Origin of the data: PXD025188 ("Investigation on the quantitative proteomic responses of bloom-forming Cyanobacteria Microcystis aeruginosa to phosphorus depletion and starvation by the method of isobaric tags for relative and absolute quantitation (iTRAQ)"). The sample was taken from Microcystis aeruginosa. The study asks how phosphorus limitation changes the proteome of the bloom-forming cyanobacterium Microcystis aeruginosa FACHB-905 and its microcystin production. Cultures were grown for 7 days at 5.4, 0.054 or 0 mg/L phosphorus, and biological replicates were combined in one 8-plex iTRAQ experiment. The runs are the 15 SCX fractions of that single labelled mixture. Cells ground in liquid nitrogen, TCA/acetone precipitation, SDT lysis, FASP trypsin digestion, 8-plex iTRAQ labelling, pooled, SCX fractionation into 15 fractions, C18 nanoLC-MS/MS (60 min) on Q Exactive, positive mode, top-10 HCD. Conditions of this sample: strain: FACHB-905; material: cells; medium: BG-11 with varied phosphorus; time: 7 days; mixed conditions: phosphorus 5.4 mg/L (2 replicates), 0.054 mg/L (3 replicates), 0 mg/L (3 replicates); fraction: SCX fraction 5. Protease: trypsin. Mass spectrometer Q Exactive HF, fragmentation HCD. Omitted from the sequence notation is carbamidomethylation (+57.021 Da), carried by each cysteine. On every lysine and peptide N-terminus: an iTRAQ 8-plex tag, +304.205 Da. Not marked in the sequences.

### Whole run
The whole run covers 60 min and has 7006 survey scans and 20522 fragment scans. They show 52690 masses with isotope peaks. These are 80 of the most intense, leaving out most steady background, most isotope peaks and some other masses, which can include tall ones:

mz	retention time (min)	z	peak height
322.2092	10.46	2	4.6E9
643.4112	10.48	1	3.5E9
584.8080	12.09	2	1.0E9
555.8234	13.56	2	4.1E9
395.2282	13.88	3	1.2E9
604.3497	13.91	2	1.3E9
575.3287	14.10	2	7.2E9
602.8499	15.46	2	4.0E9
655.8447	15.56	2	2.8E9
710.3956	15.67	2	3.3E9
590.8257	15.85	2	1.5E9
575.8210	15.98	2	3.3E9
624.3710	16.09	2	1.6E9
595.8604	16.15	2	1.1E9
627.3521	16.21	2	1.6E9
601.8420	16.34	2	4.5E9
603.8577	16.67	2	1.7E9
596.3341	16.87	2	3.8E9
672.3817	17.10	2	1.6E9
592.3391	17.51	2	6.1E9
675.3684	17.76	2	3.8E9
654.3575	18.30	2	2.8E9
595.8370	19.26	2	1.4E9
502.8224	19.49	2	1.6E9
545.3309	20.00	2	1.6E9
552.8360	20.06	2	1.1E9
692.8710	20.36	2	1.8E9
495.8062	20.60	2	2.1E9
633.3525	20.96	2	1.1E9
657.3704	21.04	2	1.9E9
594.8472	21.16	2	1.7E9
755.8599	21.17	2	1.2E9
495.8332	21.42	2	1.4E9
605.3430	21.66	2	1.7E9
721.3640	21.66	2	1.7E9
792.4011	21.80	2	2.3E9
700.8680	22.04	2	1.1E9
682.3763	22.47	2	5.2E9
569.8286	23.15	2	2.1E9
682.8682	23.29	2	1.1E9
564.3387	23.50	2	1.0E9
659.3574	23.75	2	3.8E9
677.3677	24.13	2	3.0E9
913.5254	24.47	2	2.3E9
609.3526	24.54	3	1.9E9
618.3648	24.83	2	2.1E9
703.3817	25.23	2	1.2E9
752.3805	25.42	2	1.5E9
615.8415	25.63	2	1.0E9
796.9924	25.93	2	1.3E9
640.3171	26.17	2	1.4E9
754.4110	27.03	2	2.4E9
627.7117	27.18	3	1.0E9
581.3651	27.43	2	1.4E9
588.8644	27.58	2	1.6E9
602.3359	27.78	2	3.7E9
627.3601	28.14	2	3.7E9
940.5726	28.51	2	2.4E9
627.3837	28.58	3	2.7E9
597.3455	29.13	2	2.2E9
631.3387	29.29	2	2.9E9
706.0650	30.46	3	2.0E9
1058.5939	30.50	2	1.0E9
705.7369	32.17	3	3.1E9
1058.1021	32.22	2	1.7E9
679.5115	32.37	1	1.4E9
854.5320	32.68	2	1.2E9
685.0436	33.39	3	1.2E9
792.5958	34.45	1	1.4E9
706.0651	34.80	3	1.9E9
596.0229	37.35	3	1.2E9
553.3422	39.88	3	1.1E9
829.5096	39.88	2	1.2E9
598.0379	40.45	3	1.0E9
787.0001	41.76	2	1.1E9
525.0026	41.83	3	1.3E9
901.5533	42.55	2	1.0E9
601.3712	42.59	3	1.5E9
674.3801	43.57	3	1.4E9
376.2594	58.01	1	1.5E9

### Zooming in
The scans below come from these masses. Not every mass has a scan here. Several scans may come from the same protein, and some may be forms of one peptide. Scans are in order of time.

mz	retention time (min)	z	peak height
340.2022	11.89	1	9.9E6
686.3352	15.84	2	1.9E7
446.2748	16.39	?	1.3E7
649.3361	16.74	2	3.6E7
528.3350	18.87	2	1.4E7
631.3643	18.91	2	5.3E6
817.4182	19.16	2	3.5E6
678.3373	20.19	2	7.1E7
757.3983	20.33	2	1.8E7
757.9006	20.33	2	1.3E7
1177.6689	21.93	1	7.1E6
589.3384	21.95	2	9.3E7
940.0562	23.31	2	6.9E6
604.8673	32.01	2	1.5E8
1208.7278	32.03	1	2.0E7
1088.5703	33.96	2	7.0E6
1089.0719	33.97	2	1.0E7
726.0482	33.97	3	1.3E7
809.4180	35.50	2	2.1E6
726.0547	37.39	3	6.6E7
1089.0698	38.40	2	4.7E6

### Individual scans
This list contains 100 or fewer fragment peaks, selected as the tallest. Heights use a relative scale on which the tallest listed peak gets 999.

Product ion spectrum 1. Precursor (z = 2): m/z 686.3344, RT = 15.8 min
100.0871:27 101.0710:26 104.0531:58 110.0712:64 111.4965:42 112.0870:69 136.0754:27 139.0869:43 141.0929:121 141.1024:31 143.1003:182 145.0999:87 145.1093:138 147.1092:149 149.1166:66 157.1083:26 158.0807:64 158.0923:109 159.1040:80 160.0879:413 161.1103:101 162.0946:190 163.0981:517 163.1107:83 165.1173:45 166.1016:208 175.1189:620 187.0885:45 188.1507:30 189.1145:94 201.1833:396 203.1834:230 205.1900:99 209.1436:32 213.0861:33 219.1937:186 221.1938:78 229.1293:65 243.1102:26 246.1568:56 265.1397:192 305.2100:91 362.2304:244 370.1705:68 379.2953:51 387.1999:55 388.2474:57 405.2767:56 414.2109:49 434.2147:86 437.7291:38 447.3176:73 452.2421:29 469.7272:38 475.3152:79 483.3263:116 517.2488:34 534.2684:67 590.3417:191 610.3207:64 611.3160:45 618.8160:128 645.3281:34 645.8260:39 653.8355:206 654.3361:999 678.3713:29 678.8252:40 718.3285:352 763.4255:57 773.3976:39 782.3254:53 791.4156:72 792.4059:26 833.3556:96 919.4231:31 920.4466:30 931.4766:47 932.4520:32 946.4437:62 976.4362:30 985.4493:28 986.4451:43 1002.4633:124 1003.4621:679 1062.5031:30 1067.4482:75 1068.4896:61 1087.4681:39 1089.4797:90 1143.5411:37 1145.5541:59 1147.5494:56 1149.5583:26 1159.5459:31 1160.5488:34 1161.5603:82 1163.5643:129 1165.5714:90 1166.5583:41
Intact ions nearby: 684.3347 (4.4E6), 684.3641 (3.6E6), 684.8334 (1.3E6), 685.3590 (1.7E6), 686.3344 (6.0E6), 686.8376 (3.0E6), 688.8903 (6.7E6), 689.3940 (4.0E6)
ID: GLDSNM(ox)GMAR [0.99]
Identified fragments: 104.0531 imm. M | 112.0870 imm. R-NH3 | 157.1083 y1-H2O | 158.0923 y1-NH3 | 175.1189 y1 | 229.1293 y2-NH3 | 246.1568 y2 | 305.2100 cleaved tag | 362.2304 b1 | 434.2147 y4 | 447.3176 a2 | 475.3152 b2 | 517.2488 y5-CH4SO | 590.3417 b3 | 654.3361 precursor-CH4SO^2 | 718.3285 y7-CH4SO | 763.4255 a5 | 773.3976 b5-H2O | 782.3254 y7 | 791.4156 b5 | 833.3556 y8-CH4SO | 920.4466 b6-H2O | 931.4766 b7-CH4SO

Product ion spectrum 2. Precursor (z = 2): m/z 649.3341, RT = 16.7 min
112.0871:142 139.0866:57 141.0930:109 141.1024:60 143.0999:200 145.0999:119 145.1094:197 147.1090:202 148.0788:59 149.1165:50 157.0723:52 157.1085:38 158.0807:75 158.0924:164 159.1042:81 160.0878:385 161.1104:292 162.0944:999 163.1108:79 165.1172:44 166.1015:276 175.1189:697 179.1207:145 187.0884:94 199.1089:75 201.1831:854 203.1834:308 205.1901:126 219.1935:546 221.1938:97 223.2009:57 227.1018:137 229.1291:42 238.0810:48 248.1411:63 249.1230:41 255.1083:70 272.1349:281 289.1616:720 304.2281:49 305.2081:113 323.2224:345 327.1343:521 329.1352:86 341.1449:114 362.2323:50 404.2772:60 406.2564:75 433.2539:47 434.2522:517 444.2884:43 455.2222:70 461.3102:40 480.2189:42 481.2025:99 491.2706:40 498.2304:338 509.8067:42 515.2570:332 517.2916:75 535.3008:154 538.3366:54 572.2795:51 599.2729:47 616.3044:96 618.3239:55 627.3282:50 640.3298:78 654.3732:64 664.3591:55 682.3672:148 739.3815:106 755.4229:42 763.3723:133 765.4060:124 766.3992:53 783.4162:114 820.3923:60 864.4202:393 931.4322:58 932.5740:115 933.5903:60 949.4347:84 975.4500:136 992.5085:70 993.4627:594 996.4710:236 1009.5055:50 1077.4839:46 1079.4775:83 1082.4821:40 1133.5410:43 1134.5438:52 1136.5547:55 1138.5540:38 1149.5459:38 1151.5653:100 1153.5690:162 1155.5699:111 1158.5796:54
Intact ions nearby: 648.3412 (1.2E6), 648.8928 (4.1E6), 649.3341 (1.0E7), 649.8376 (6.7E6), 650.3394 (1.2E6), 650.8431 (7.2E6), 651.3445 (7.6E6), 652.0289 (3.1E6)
ID: ETFTPENR [0.99]
Identified fragments: 112.0871 imm. R-NH3 | 157.1085 y1-H2O | 158.0924 y1-NH3 | 175.1189 y1 | 272.1349 y2-NH3 | 289.1616 y2 | 341.1449 int. PEN | 406.2564 a1 | 434.2522 b1 | 498.2304 y4-NH3 | 515.2570 y4 | 517.2916 b2-H2O | 535.3008 b2 | 599.2729 y5-NH3 | 616.3044 y5 | 640.3298 precursor-H2O^2 | 654.3732 a3 | 664.3591 b3-H2O | 682.3672 b3 | 755.4229 a4 | 763.3723 y6 | 765.4060 b4-H2O | 783.4162 b4 | 864.4202 y7 | 1009.5055 b6

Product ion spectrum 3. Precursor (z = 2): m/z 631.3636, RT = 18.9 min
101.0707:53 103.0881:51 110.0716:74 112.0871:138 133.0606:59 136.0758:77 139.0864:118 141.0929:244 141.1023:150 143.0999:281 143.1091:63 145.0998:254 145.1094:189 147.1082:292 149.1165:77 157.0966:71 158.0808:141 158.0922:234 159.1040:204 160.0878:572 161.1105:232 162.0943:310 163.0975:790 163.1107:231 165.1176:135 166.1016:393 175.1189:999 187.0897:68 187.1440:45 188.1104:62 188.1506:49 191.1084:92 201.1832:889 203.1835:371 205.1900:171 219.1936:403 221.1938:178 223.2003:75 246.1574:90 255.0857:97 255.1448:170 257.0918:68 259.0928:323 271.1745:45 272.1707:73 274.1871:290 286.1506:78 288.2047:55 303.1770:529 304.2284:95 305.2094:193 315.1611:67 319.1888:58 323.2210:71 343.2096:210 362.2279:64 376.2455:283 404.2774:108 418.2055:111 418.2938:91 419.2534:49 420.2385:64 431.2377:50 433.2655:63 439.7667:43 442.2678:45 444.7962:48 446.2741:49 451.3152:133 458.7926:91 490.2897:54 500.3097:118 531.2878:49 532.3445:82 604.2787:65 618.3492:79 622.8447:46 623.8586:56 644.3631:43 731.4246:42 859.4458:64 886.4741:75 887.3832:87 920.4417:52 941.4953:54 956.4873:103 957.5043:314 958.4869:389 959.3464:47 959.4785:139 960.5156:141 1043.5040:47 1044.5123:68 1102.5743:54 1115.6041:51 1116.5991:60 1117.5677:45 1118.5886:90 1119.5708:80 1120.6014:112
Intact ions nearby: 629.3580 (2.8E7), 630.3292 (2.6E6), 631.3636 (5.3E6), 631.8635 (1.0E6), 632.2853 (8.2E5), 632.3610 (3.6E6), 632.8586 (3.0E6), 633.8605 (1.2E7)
ID: ANQIIAGDR [0.90]
Identified fragments: 101.0707 imm. Q | 112.0871 imm. R-NH3 | 158.0922 y1-NH3 | 175.1189 y1 | 305.2094 cleaved tag | 376.2455 b1 | 418.2055 y4 | 490.2897 b2 | 531.2878 y5 | 618.3492 b3 | 622.8447 precursor-NH3^2 | 644.3631 y6 | 731.4246 b4 | 886.4741 y8

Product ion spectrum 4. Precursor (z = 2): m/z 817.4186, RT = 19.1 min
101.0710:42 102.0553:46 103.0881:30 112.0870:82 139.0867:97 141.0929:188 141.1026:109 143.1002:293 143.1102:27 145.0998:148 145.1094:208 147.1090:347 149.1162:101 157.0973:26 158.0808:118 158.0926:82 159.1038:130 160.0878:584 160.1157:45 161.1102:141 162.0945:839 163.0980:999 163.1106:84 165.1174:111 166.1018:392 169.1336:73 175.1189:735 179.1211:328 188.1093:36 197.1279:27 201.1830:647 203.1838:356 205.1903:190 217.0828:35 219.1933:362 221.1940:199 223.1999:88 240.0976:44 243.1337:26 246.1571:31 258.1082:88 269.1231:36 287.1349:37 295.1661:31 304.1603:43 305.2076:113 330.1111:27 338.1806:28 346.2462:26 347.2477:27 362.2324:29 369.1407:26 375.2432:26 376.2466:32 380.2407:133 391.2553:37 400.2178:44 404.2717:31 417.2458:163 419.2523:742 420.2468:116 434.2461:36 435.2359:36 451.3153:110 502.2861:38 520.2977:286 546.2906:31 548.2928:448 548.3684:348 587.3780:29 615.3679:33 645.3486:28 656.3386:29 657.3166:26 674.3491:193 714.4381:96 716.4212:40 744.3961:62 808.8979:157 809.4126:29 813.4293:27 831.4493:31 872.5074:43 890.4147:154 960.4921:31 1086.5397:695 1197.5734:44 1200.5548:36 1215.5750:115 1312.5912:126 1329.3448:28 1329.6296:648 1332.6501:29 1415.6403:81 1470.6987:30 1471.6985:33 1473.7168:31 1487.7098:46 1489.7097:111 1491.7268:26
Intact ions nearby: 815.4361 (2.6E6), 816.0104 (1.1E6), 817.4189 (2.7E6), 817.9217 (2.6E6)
ID: NEPVSEQELER [0.99]
Identified fragments: 101.0710 imm. Q | 102.0553 imm. E | 112.0870 imm. R-NH3 | 158.0926 y1-NH3 | 175.1189 y1 | 287.1349 y2-NH3 | 304.1603 y2 | 391.2553 a1 | 400.2178 y3-NH3 | 417.2458 y3 | 419.2523 b1 | 520.2977 a2 | 546.2906 y4 | 548.2928 b2 | 645.3486 b3 | 656.3386 y5-H2O | 657.3166 y5-NH3 | 674.3491 y5 | 808.8979 precursor-NH3^2 | 813.4293 b5-H2O | 831.4493 b5 | 890.4147 y7 | 960.4921 b6 | 1086.5397 y9 | 1197.5734 y10-H2O | 1200.5548 b8-NH3 | 1215.5750 y10

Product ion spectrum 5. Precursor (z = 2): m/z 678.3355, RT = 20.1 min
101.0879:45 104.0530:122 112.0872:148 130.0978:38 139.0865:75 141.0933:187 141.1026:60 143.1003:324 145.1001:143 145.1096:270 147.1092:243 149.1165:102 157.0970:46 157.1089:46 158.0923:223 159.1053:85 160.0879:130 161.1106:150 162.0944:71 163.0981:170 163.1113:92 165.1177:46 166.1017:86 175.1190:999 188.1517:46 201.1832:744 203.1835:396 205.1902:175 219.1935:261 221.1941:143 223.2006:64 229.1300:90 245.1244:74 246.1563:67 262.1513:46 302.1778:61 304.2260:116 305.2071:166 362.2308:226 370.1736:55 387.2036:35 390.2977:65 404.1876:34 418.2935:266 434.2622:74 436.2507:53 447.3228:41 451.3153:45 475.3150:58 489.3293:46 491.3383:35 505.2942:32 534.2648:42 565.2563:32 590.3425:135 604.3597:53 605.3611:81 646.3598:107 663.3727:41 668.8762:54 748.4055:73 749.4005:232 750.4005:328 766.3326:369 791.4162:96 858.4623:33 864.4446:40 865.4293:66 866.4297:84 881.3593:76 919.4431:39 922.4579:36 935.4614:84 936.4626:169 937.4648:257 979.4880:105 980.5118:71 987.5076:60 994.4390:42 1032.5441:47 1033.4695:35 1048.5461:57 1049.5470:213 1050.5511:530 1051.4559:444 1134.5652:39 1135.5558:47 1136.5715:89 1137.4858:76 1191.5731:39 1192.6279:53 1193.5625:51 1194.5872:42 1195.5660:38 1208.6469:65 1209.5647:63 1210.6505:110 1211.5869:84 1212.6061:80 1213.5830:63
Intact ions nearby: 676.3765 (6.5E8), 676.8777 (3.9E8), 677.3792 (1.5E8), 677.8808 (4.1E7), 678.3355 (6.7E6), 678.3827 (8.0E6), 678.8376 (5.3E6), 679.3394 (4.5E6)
Relative to scan 1, the neutral mass is about 16.00 Da lighter. Shared peaks include that scan's b1, b2, b3, b5, y1 and y2. Moved by the same mass: that scan's y7 to 766.3326.
ID: GLDSNMGMAR [0.99]
Identified fragments: 104.0530 imm. M | 112.0872 imm. R-NH3 | 157.1089 y1-H2O | 158.0923 y1-NH3 | 175.1190 y1 | 229.1300 y2-NH3 | 246.1563 y2 | 362.2308 b1 | 447.3228 a2 | 475.3150 b2 | 565.2563 y5 | 590.3425 b3 | 766.3326 y7 | 791.4162 b5 | 881.3593 y8 | 922.4579 b6 | 979.4880 b7 | 994.4390 y9

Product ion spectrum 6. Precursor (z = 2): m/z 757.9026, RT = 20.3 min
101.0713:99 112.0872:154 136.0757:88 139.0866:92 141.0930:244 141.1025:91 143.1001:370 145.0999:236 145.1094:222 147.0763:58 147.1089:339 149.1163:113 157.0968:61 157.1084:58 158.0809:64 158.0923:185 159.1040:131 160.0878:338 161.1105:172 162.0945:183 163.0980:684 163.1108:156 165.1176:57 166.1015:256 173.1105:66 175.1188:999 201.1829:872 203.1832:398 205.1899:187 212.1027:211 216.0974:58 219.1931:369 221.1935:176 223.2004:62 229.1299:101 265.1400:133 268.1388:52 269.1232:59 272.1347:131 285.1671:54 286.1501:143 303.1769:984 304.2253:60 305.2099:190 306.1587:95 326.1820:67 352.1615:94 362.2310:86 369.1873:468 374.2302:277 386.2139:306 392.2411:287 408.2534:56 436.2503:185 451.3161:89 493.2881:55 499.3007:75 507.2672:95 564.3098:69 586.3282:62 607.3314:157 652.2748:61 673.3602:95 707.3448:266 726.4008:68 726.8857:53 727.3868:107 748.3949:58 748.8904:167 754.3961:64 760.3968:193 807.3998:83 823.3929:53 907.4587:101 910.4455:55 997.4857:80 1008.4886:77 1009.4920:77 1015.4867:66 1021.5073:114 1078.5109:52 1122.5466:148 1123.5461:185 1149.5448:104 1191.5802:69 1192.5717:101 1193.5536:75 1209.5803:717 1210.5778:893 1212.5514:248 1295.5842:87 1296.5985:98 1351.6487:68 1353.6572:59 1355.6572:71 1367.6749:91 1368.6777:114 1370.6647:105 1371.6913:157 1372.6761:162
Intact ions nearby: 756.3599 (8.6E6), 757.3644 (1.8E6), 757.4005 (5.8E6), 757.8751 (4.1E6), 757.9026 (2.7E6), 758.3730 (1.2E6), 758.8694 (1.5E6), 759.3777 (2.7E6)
ID: STNFSSSLPNR at M+1 [0.99]
Identified fragments: 112.0872 imm. R-NH3 | 157.1084 y1-H2O | 158.0923 y1-NH3 | 175.1188 y1 | 272.1347 y2-NH3 | 305.2099 cleaved tag | 369.1873 y3-NH3 | 386.2139 y3 | 392.2411 b1 | 493.2881 b2 | 499.3007 y4 | 586.3282 y5 | 607.3314 b3 | 673.3602 y6 | 726.4008 a4 | 748.3949 precursor-H2O^2 | 748.8904 precursor-NH3^2 | 754.3961 b4 | 760.3968 y7 | 907.4587 y8 | 910.4455 b6-H2O | 997.4857 b7-H2O | 1015.4867 b7 | 1021.5073 y9 | 1122.5466 y10 | 1123.5461 y10 M+1

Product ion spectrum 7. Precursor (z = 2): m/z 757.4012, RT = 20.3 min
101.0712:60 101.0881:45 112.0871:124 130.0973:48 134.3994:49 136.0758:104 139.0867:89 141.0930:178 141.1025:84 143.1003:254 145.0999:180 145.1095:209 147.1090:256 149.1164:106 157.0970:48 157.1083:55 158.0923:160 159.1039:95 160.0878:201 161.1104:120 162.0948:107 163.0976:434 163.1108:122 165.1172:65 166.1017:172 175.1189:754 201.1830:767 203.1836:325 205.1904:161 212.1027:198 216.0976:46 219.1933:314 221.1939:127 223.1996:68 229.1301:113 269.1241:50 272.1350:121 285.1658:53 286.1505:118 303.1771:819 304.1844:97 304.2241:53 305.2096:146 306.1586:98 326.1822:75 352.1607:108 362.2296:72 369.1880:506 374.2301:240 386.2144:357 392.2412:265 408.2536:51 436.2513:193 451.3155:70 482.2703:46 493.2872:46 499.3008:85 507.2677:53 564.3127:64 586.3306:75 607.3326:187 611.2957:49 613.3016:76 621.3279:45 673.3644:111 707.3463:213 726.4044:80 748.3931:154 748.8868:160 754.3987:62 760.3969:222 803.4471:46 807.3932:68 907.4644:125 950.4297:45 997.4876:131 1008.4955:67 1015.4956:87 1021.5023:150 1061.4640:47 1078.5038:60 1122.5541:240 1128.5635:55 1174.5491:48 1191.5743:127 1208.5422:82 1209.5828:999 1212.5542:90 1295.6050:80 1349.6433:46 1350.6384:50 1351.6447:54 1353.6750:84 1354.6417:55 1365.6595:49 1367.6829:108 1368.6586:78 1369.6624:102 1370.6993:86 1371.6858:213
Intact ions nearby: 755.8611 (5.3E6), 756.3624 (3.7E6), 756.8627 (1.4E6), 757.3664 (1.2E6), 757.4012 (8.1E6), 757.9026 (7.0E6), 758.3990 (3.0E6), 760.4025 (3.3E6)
ID: STNFSSSLPNR [0.90]
Identified fragments: 112.0871 imm. R-NH3 | 157.1083 y1-H2O | 158.0923 y1-NH3 | 175.1189 y1 | 272.1350 y2-NH3 | 305.2096 cleaved tag | 369.1880 y3-NH3 | 386.2144 y3 | 392.2412 b1 | 482.2703 y4-NH3 | 493.2872 b2 | 499.3008 y4 | 586.3306 y5 | 607.3326 b3 | 673.3644 y6 | 726.4044 a4 | 748.3931 precursor-H2O^2 | 748.8868 precursor-NH3^2 | 754.3987 b4 | 760.3969 y7 | 907.4644 y8 | 997.4876 b7-H2O | 1015.4956 b7 | 1021.5023 y9 | 1122.5541 y10 | 1128.5635 b8

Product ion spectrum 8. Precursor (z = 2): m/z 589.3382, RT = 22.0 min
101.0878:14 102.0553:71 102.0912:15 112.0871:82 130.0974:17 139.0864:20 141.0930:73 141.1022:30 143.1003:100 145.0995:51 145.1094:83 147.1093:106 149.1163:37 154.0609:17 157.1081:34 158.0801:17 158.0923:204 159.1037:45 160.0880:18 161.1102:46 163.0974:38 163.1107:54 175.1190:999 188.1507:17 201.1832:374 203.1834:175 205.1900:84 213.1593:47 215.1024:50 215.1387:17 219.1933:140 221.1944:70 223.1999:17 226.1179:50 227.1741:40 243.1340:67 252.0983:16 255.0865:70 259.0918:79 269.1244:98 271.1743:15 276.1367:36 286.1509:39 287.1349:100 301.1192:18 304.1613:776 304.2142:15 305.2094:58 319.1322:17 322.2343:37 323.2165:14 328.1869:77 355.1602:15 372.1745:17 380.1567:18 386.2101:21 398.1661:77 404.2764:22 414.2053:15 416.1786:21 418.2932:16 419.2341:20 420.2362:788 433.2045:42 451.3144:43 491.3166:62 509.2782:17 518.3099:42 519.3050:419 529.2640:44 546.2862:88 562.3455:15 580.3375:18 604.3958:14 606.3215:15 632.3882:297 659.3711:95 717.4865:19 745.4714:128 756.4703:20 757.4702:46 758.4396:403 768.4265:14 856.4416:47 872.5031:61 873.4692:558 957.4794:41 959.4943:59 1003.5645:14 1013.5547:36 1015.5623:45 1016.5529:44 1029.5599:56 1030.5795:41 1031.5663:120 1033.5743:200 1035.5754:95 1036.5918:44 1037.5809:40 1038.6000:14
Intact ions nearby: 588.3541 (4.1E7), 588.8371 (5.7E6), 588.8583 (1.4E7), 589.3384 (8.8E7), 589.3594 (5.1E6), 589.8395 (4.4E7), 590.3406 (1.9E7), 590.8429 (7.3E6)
ID: DVILEER [0.99]
Identified fragments: 102.0553 imm. E | 112.0871 imm. R-NH3 | 157.1081 y1-H2O | 158.0923 y1-NH3 | 175.1190 y1 | 213.1593 int. VI | 215.1387 int. LE-CO | 227.1741 int. IL | 243.1340 int. LE | 259.0918 int. EE | 286.1509 y2-H2O | 287.1349 y2-NH3 | 304.1613 y2 | 305.2094 cleaved tag | 372.1745 int. LEE | 416.1786 y3-NH3 | 420.2362 b1 | 433.2045 y3 | 491.3166 a2 | 519.3050 b2 | 529.2640 y4-NH3 | 546.2862 y4 | 580.3375 precursor-H2O^2 | 604.3958 a3 | 632.3882 b3 | 659.3711 y5 | 745.4714 b4 | 758.4396 y6 | 1003.5645 b6

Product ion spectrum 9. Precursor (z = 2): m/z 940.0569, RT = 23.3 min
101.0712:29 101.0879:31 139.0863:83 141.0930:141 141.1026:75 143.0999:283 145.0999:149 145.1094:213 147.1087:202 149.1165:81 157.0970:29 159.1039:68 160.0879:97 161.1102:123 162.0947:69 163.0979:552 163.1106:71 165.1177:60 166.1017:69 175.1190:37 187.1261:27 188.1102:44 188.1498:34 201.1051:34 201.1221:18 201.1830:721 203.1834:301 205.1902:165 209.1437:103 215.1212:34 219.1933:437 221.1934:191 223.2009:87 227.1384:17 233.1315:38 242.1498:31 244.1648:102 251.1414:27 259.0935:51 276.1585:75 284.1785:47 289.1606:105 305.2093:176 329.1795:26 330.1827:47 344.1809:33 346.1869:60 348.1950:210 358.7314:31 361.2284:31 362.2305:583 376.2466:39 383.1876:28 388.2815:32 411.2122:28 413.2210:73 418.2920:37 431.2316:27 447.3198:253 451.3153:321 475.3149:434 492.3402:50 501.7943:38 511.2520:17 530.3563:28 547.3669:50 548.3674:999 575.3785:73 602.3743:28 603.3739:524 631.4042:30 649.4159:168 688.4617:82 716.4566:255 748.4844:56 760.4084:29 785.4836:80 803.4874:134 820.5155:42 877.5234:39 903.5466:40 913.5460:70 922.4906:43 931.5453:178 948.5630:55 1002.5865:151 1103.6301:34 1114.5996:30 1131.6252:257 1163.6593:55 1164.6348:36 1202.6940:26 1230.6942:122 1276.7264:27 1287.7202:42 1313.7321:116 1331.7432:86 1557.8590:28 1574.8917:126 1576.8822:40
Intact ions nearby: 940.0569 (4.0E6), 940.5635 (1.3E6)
ID: GIQLSQAEVTPK [0.99]
Identified fragments: 101.0712 imm. Q | 201.1221 int. LS | 242.1498 int. IQ | 305.2093 cleaved tag | 329.1795 int. QLS | 362.2305 b1 | 447.3198 a2 | 451.3153 y1 | 475.3149 b2 | 530.3563 y2-H2O | 548.3674 y2 | 575.3785 a3 | 603.3739 b3 | 631.4042 y3-H2O | 649.4159 y3 | 688.4617 a4 | 716.4566 b4 | 748.4844 y4 | 785.4836 b5-H2O | 803.4874 b5 | 877.5234 y5 | 903.5466 a6 | 931.5453 b6 | 948.5630 y6 | 1002.5865 b7 | 1103.6301 a8 | 1114.5996 b8-NH3 | 1131.6252 b8 | 1163.6593 y8 | 1202.6940 a9 | 1230.6942 b9 | 1276.7264 y9 | 1313.7321 b10-H2O | 1331.7432 b10

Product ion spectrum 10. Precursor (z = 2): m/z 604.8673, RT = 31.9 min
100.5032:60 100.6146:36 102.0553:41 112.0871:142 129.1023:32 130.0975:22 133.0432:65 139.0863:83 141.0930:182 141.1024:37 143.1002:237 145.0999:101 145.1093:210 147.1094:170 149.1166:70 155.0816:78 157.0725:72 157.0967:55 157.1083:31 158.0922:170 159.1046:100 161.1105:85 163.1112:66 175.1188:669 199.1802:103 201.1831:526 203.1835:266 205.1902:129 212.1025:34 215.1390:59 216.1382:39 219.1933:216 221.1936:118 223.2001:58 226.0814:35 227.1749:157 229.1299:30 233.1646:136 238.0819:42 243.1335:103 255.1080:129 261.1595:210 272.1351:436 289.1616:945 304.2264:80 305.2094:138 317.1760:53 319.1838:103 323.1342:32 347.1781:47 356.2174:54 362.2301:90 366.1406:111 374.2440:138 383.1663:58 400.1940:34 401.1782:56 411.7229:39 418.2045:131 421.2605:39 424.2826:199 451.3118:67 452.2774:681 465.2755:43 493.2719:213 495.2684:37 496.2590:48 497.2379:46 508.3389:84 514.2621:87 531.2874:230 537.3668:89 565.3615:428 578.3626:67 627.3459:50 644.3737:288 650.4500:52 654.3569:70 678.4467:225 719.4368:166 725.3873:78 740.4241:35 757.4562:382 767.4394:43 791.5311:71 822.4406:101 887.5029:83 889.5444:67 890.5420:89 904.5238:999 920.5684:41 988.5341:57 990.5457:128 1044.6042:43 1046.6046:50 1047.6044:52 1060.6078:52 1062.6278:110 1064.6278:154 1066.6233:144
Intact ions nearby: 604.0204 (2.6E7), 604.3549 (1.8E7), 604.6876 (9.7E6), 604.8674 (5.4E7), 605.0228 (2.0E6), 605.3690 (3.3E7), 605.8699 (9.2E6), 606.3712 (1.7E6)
ID: FIILENR [0.99]
Identified fragments: 102.0553 imm. E | 112.0871 imm. R-NH3 | 157.1083 y1-H2O | 158.0922 y1-NH3 | 175.1188 y1 | 272.1351 y2-NH3 | 289.1616 y2 | 305.2094 cleaved tag | 356.2174 int. ILE | 400.1940 y3-H2O | 401.1782 y3-NH3 | 418.2045 y3 | 424.2826 a1 | 452.2774 b1 | 514.2621 y4-NH3 | 531.2874 y4 | 537.3668 a2 | 565.3615 b2 | 627.3459 y5-NH3 | 644.3737 y5 | 650.4500 a3 | 678.4467 b3 | 740.4241 y6-NH3 | 757.4562 y6 | 791.5311 b4 | 920.5684 b5
Further peaks fit a co-eluting peptide: GMLILGVPGCGK (3+, m/z 604.02): 493.2719 b2 | 508.3389 y2 | 719.4368 b4 | 725.3873 y4 | 822.4406 y5 | 889.5444 b6

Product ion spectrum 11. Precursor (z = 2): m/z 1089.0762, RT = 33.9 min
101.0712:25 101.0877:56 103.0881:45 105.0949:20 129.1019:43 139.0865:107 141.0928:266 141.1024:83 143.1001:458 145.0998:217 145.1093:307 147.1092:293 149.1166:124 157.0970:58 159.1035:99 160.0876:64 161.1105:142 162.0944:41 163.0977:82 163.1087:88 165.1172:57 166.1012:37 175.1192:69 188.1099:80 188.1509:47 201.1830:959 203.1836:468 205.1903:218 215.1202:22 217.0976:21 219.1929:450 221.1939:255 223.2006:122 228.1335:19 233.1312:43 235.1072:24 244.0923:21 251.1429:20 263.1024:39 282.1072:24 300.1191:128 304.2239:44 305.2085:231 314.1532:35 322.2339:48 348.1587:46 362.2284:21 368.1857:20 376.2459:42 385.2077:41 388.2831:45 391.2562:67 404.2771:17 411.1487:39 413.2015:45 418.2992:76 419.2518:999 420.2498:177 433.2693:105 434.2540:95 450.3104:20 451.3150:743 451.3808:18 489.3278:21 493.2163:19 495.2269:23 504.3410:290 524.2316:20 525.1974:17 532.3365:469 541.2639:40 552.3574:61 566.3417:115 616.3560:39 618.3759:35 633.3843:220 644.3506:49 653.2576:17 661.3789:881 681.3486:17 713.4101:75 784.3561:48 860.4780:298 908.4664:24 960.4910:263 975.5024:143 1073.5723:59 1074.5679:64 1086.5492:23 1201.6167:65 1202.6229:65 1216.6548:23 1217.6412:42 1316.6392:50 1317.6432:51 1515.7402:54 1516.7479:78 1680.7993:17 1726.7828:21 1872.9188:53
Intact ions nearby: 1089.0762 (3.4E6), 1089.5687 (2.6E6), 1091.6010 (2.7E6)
ID: NLEPSDIQN(deam)FFDK at M+1 [0.90]
Identified fragments: 101.0712 imm. Q | 282.1072 int. PSD-H2O | 300.1191 int. PSD | 305.2085 cleaved tag | 391.2562 a1 | 413.2015 int. PSDI | 419.2518 b1 | 451.3150 y1 | 504.3410 a2 | 525.1974 int. N(deam)FFD | 532.3365 b2 | 566.3417 y2 | 633.3843 a3 | 644.3506 b3-NH3 | 661.3789 b3 | 713.4101 y3 | 860.4780 y4 | 960.4910 b6 | 975.5024 y5 | 1073.5723 b7 | 1074.5679 b7 M+1 | 1216.6548 y7

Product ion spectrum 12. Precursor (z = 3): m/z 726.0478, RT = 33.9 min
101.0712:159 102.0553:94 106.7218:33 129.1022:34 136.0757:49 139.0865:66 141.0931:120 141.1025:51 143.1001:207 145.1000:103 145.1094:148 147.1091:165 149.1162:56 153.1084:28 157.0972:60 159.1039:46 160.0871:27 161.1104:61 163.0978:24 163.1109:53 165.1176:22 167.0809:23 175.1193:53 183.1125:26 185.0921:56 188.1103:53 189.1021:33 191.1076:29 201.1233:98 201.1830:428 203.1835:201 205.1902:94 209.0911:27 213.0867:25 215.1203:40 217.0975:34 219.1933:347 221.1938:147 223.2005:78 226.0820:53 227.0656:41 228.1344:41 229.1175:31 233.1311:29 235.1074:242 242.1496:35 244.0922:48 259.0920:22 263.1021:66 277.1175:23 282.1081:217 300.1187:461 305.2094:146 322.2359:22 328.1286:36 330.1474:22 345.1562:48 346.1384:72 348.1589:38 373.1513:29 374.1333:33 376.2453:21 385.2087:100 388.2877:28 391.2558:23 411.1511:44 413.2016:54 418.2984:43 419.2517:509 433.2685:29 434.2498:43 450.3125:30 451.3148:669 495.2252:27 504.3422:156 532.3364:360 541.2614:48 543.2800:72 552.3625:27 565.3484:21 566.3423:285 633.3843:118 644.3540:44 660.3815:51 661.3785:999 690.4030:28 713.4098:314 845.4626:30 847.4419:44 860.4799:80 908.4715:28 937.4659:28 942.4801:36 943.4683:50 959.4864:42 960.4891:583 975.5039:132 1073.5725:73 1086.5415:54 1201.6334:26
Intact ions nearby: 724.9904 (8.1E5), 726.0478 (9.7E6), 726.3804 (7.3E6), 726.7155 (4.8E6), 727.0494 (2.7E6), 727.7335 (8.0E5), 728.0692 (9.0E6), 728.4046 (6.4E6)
ID: NLEPSDIQN(deam)FFDK [0.90]
Identified fragments: 101.0712 imm. Q | 102.0553 imm. E | 157.0972 int. PS-CO | 167.0809 int. PS-H2O | 185.0921 int. PS | 201.1233 int. DI-CO | 229.1175 int. DI | 235.1074 int. N(deam)F-CO | 242.1496 int. IQ | 244.0922 int. QN(deam) | 263.1021 int. N(deam)F | 282.1081 int. PSD-H2O | 300.1187 int. PSD | 305.2094 cleaved tag | 391.2558 a1 | 413.2016 int. PSDI | 419.2517 b1 | 451.3148 y1 | 504.3422 a2 | 532.3364 b2 | 541.2614 int. PSDIQ | 543.2800 y6-H2O^2 | 566.3423 y2 | 633.3843 a3 | 644.3540 b3-NH3 | 661.3785 b3 | 713.4098 y3 | 845.4626 b5 | 860.4799 y4 | 942.4801 b6-H2O | 943.4683 b6-NH3 | 960.4891 b6 | 975.5039 y5 | 1073.5725 b7 | 1086.5415 y6-NH3 | 1201.6334 b8

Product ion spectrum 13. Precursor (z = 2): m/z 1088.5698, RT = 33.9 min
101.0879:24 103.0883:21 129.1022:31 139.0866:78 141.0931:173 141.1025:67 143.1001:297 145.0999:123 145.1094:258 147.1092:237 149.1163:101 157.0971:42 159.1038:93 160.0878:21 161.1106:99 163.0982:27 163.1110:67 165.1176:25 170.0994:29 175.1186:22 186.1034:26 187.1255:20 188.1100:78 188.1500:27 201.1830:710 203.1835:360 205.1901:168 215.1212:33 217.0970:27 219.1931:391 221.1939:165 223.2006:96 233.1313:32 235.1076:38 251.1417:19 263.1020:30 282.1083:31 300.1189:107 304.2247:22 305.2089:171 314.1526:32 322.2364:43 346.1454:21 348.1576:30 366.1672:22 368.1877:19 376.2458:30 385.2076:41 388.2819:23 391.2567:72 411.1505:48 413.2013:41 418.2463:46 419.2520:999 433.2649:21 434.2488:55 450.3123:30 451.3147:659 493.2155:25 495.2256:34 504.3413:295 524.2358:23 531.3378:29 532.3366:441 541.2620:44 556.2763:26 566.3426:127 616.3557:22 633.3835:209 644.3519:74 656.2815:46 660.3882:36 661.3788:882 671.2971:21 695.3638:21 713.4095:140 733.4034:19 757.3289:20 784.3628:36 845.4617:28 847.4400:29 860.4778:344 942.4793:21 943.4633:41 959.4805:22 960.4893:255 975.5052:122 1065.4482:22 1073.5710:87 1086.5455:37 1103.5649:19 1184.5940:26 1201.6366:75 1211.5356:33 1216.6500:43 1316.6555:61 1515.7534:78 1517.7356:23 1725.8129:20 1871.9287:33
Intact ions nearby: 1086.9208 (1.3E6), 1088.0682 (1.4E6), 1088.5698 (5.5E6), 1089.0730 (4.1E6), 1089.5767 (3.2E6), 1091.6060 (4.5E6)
Same neutral mass as scan 12, in a different charge state and at about the same time. The peaks in common include that scan's b6, b7, b8, y1, y2, y3, y4 and y5.
ID: NLEPSDIQN(deam)FFDK [0.99]
Identified fragments: 235.1076 int. N(deam)F-CO | 263.1020 int. N(deam)F | 282.1083 int. PSD-H2O | 300.1189 int. PSD | 305.2089 cleaved tag | 391.2567 a1 | 413.2013 int. PSDI | 419.2520 b1 | 451.3147 y1 | 504.3413 a2 | 532.3366 b2 | 541.2620 int. PSDIQ | 566.3426 y2 | 633.3835 a3 | 644.3519 b3-NH3 | 656.2815 int. PSDIQN(deam) | 661.3788 b3 | 713.4095 y3 | 845.4617 b5 | 860.4778 y4 | 942.4793 b6-H2O | 943.4633 b6-NH3 | 960.4893 b6 | 975.5052 y5 | 1073.5710 b7 | 1103.5649 y6 | 1184.5940 b8-NH3 | 1201.6366 b8 | 1216.6500 y7 | 1316.6555 b9 | 1515.7534 y10 | 1725.8129 b12

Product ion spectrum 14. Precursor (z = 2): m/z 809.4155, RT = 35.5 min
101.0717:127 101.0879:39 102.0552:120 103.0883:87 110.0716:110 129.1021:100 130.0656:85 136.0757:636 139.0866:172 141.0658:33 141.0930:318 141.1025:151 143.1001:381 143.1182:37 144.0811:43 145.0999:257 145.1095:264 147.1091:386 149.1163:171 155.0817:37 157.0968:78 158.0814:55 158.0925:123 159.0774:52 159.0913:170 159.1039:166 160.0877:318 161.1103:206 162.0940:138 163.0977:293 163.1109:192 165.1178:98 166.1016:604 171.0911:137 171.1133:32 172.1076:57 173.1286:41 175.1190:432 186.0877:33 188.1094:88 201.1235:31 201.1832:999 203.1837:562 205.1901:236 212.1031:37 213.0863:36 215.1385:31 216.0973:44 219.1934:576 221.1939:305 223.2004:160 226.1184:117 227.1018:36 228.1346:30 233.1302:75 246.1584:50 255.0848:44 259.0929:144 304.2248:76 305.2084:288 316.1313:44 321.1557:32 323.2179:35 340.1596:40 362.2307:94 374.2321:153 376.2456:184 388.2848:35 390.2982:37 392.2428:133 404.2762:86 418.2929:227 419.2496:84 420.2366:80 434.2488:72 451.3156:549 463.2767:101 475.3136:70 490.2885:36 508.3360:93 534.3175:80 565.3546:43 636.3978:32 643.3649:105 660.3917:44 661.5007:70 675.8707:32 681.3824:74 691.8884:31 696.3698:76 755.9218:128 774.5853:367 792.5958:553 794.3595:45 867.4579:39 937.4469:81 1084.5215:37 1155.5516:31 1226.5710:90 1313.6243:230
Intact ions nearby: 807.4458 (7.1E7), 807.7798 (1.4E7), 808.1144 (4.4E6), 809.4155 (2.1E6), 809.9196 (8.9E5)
ID: SAAFWEVANYR [0.90]
Identified fragments: 102.0552 imm. E | 136.0757 imm. Y | 158.0925 y1-NH3 | 159.0913 imm. W | 175.1190 y1 | 305.2084 cleaved tag | 321.1557 y2-NH3 | 392.2428 b1 | 463.2767 b2 | 534.3175 b3 | 681.3824 b4 | 867.4579 b5 | 937.4469 y7 | 1084.5215 y8 | 1155.5516 y9 | 1226.5710 y10

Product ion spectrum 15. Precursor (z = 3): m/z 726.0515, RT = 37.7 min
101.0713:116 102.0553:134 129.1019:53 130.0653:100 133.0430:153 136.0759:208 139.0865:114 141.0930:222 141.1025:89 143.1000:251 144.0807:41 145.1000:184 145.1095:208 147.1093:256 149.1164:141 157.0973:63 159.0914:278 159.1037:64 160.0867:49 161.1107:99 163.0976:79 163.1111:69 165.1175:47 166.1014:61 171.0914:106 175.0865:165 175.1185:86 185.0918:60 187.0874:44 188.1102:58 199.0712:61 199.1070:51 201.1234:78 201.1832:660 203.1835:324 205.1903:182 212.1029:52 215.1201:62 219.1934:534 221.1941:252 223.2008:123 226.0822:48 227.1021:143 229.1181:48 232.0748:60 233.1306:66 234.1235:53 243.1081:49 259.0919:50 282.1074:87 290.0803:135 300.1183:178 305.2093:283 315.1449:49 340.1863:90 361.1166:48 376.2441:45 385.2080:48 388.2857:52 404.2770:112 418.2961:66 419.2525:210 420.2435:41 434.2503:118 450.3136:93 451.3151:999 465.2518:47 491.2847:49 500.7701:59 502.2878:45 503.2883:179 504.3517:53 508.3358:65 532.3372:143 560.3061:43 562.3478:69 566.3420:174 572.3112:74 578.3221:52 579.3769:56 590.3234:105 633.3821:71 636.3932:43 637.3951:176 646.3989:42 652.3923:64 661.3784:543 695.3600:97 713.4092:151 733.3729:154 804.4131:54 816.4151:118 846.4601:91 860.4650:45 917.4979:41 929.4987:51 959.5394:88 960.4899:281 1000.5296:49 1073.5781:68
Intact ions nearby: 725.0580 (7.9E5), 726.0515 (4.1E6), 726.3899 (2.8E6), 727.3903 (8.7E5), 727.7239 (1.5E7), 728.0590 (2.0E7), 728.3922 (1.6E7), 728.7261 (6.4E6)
ID: NLEPSDIQNFFDK at M+1 [0.50]; NLEPSDIQN(deam)FFDK [0.35]; NLEPSDIQ(deam)NFFDK [0.15]
A deamidated peptide is hard to tell from a heavier isotope of the unmodified one.
Identified fragments (first sequence): 101.0713 imm. Q | 102.0553 imm. E | 282.1074 int. PSD-H2O | 300.1183 int. PSD | 305.2093 cleaved tag | 340.1863 int. LEP | 419.2525 b1 | 451.3151 y1 | 532.3372 b2 | 566.3420 y2 | 633.3821 a3 | 661.3784 b3 | 713.4092 y3 | 960.4899 b6 | 1073.5781 b7

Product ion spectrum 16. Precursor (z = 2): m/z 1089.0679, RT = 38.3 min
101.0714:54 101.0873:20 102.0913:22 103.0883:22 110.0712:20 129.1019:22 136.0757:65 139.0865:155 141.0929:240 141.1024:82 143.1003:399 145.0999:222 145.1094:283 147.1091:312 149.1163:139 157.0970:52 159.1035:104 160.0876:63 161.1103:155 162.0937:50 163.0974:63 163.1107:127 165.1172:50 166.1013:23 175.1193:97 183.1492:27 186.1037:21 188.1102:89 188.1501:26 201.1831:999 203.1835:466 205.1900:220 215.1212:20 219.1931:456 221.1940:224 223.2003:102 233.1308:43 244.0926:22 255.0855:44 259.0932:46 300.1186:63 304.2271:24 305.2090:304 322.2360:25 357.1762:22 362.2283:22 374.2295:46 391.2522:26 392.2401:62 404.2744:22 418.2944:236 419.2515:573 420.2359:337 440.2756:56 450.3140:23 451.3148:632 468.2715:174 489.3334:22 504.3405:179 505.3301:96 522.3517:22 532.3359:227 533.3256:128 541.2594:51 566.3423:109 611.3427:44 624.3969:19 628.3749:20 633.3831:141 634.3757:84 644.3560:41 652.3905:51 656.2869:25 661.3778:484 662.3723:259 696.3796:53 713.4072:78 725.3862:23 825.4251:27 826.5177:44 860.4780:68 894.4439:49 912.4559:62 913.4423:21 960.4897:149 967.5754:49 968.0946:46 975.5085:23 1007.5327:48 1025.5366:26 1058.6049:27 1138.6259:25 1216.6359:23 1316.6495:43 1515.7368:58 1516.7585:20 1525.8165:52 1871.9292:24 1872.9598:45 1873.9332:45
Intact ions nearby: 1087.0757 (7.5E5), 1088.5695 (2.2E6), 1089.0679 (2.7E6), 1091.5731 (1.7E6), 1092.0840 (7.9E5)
ID: NLEPSDIQN(deam)FFDK at M+1 [0.85]
Identified fragments: 101.0714 imm. Q | 300.1186 int. PSD | 305.2090 cleaved tag | 357.1762 int. DIQ | 391.2522 a1 | 419.2515 b1 | 451.3148 y1 | 504.3405 a2 | 532.3359 b2 | 541.2594 int. PSDIQ | 566.3423 y2 | 633.3831 a3 | 644.3560 b3-NH3 | 656.2869 int. PSDIQN(deam) | 661.3778 b3 | 696.3796 y3-NH3 | 713.4072 y3 | 860.4780 y4 | 960.4897 b6 | 975.5085 y5 | 1216.6359 y7 | 1316.6495 b9 | 1515.7368 y10

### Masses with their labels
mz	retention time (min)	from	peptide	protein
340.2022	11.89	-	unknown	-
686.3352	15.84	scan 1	GLDSNM(ox)GMAR	Peptidase (B0JM64)
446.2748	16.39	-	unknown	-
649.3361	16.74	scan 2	ETFTPENR	Peptidase (B0JM64)
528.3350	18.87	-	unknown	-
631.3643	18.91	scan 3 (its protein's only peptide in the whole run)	ANQIIAGDR	bioB (rests on one peptide)
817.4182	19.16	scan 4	NEPVSEQELER	Peptidase (B0JM64)
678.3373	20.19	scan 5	GLDSNMGMAR	Peptidase (B0JM64)
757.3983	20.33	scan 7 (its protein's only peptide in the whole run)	STNFSSSLPNR	Uncharacterized protein (B0JQY2) (rests on one peptide)
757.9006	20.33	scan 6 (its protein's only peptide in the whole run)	STNFSSSLPNR at M+1	Uncharacterized protein (B0JQY2) (rests on one peptide)
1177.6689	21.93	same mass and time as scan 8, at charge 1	DVILEER	Peptidase (B0JM64)
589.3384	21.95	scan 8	DVILEER	Peptidase (B0JM64)
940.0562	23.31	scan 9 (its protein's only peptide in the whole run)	GIQLSQAEVTPK	MOSC domain-containing protein (B0JH86) (rests on one peptide)
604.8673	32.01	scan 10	FIILENR	Peptidase (B0JM64)
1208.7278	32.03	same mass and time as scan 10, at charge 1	FIILENR	Peptidase (B0JM64)
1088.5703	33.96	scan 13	NLEPSDIQN(deam)FFDK	Peptidase (B0JM64)
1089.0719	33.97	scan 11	NLEPSDIQN(deam)FFDK at M+1	Peptidase (B0JM64)
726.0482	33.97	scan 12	NLEPSDIQN(deam)FFDK	Peptidase (B0JM64)
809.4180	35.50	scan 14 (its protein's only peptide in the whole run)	SAAFWEVANYR	gmd (rests on one peptide)
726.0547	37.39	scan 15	NLEPSDIQNFFDK at M+1 (uncertain)	Peptidase (B0JM64)
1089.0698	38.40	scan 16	NLEPSDIQN(deam)FFDK at M+1	Peptidase (B0JM64)

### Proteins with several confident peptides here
- Scans 1, 2, 4, 5, 8, 10, 11, 12, 13, 15 and 16: 6 peptides of Peptidase (MAE_02590, B0JM64). These scans cover residues 67-73, 227-233, 272-284, 436-446, 458-467 and 503-510 of its 518 residues.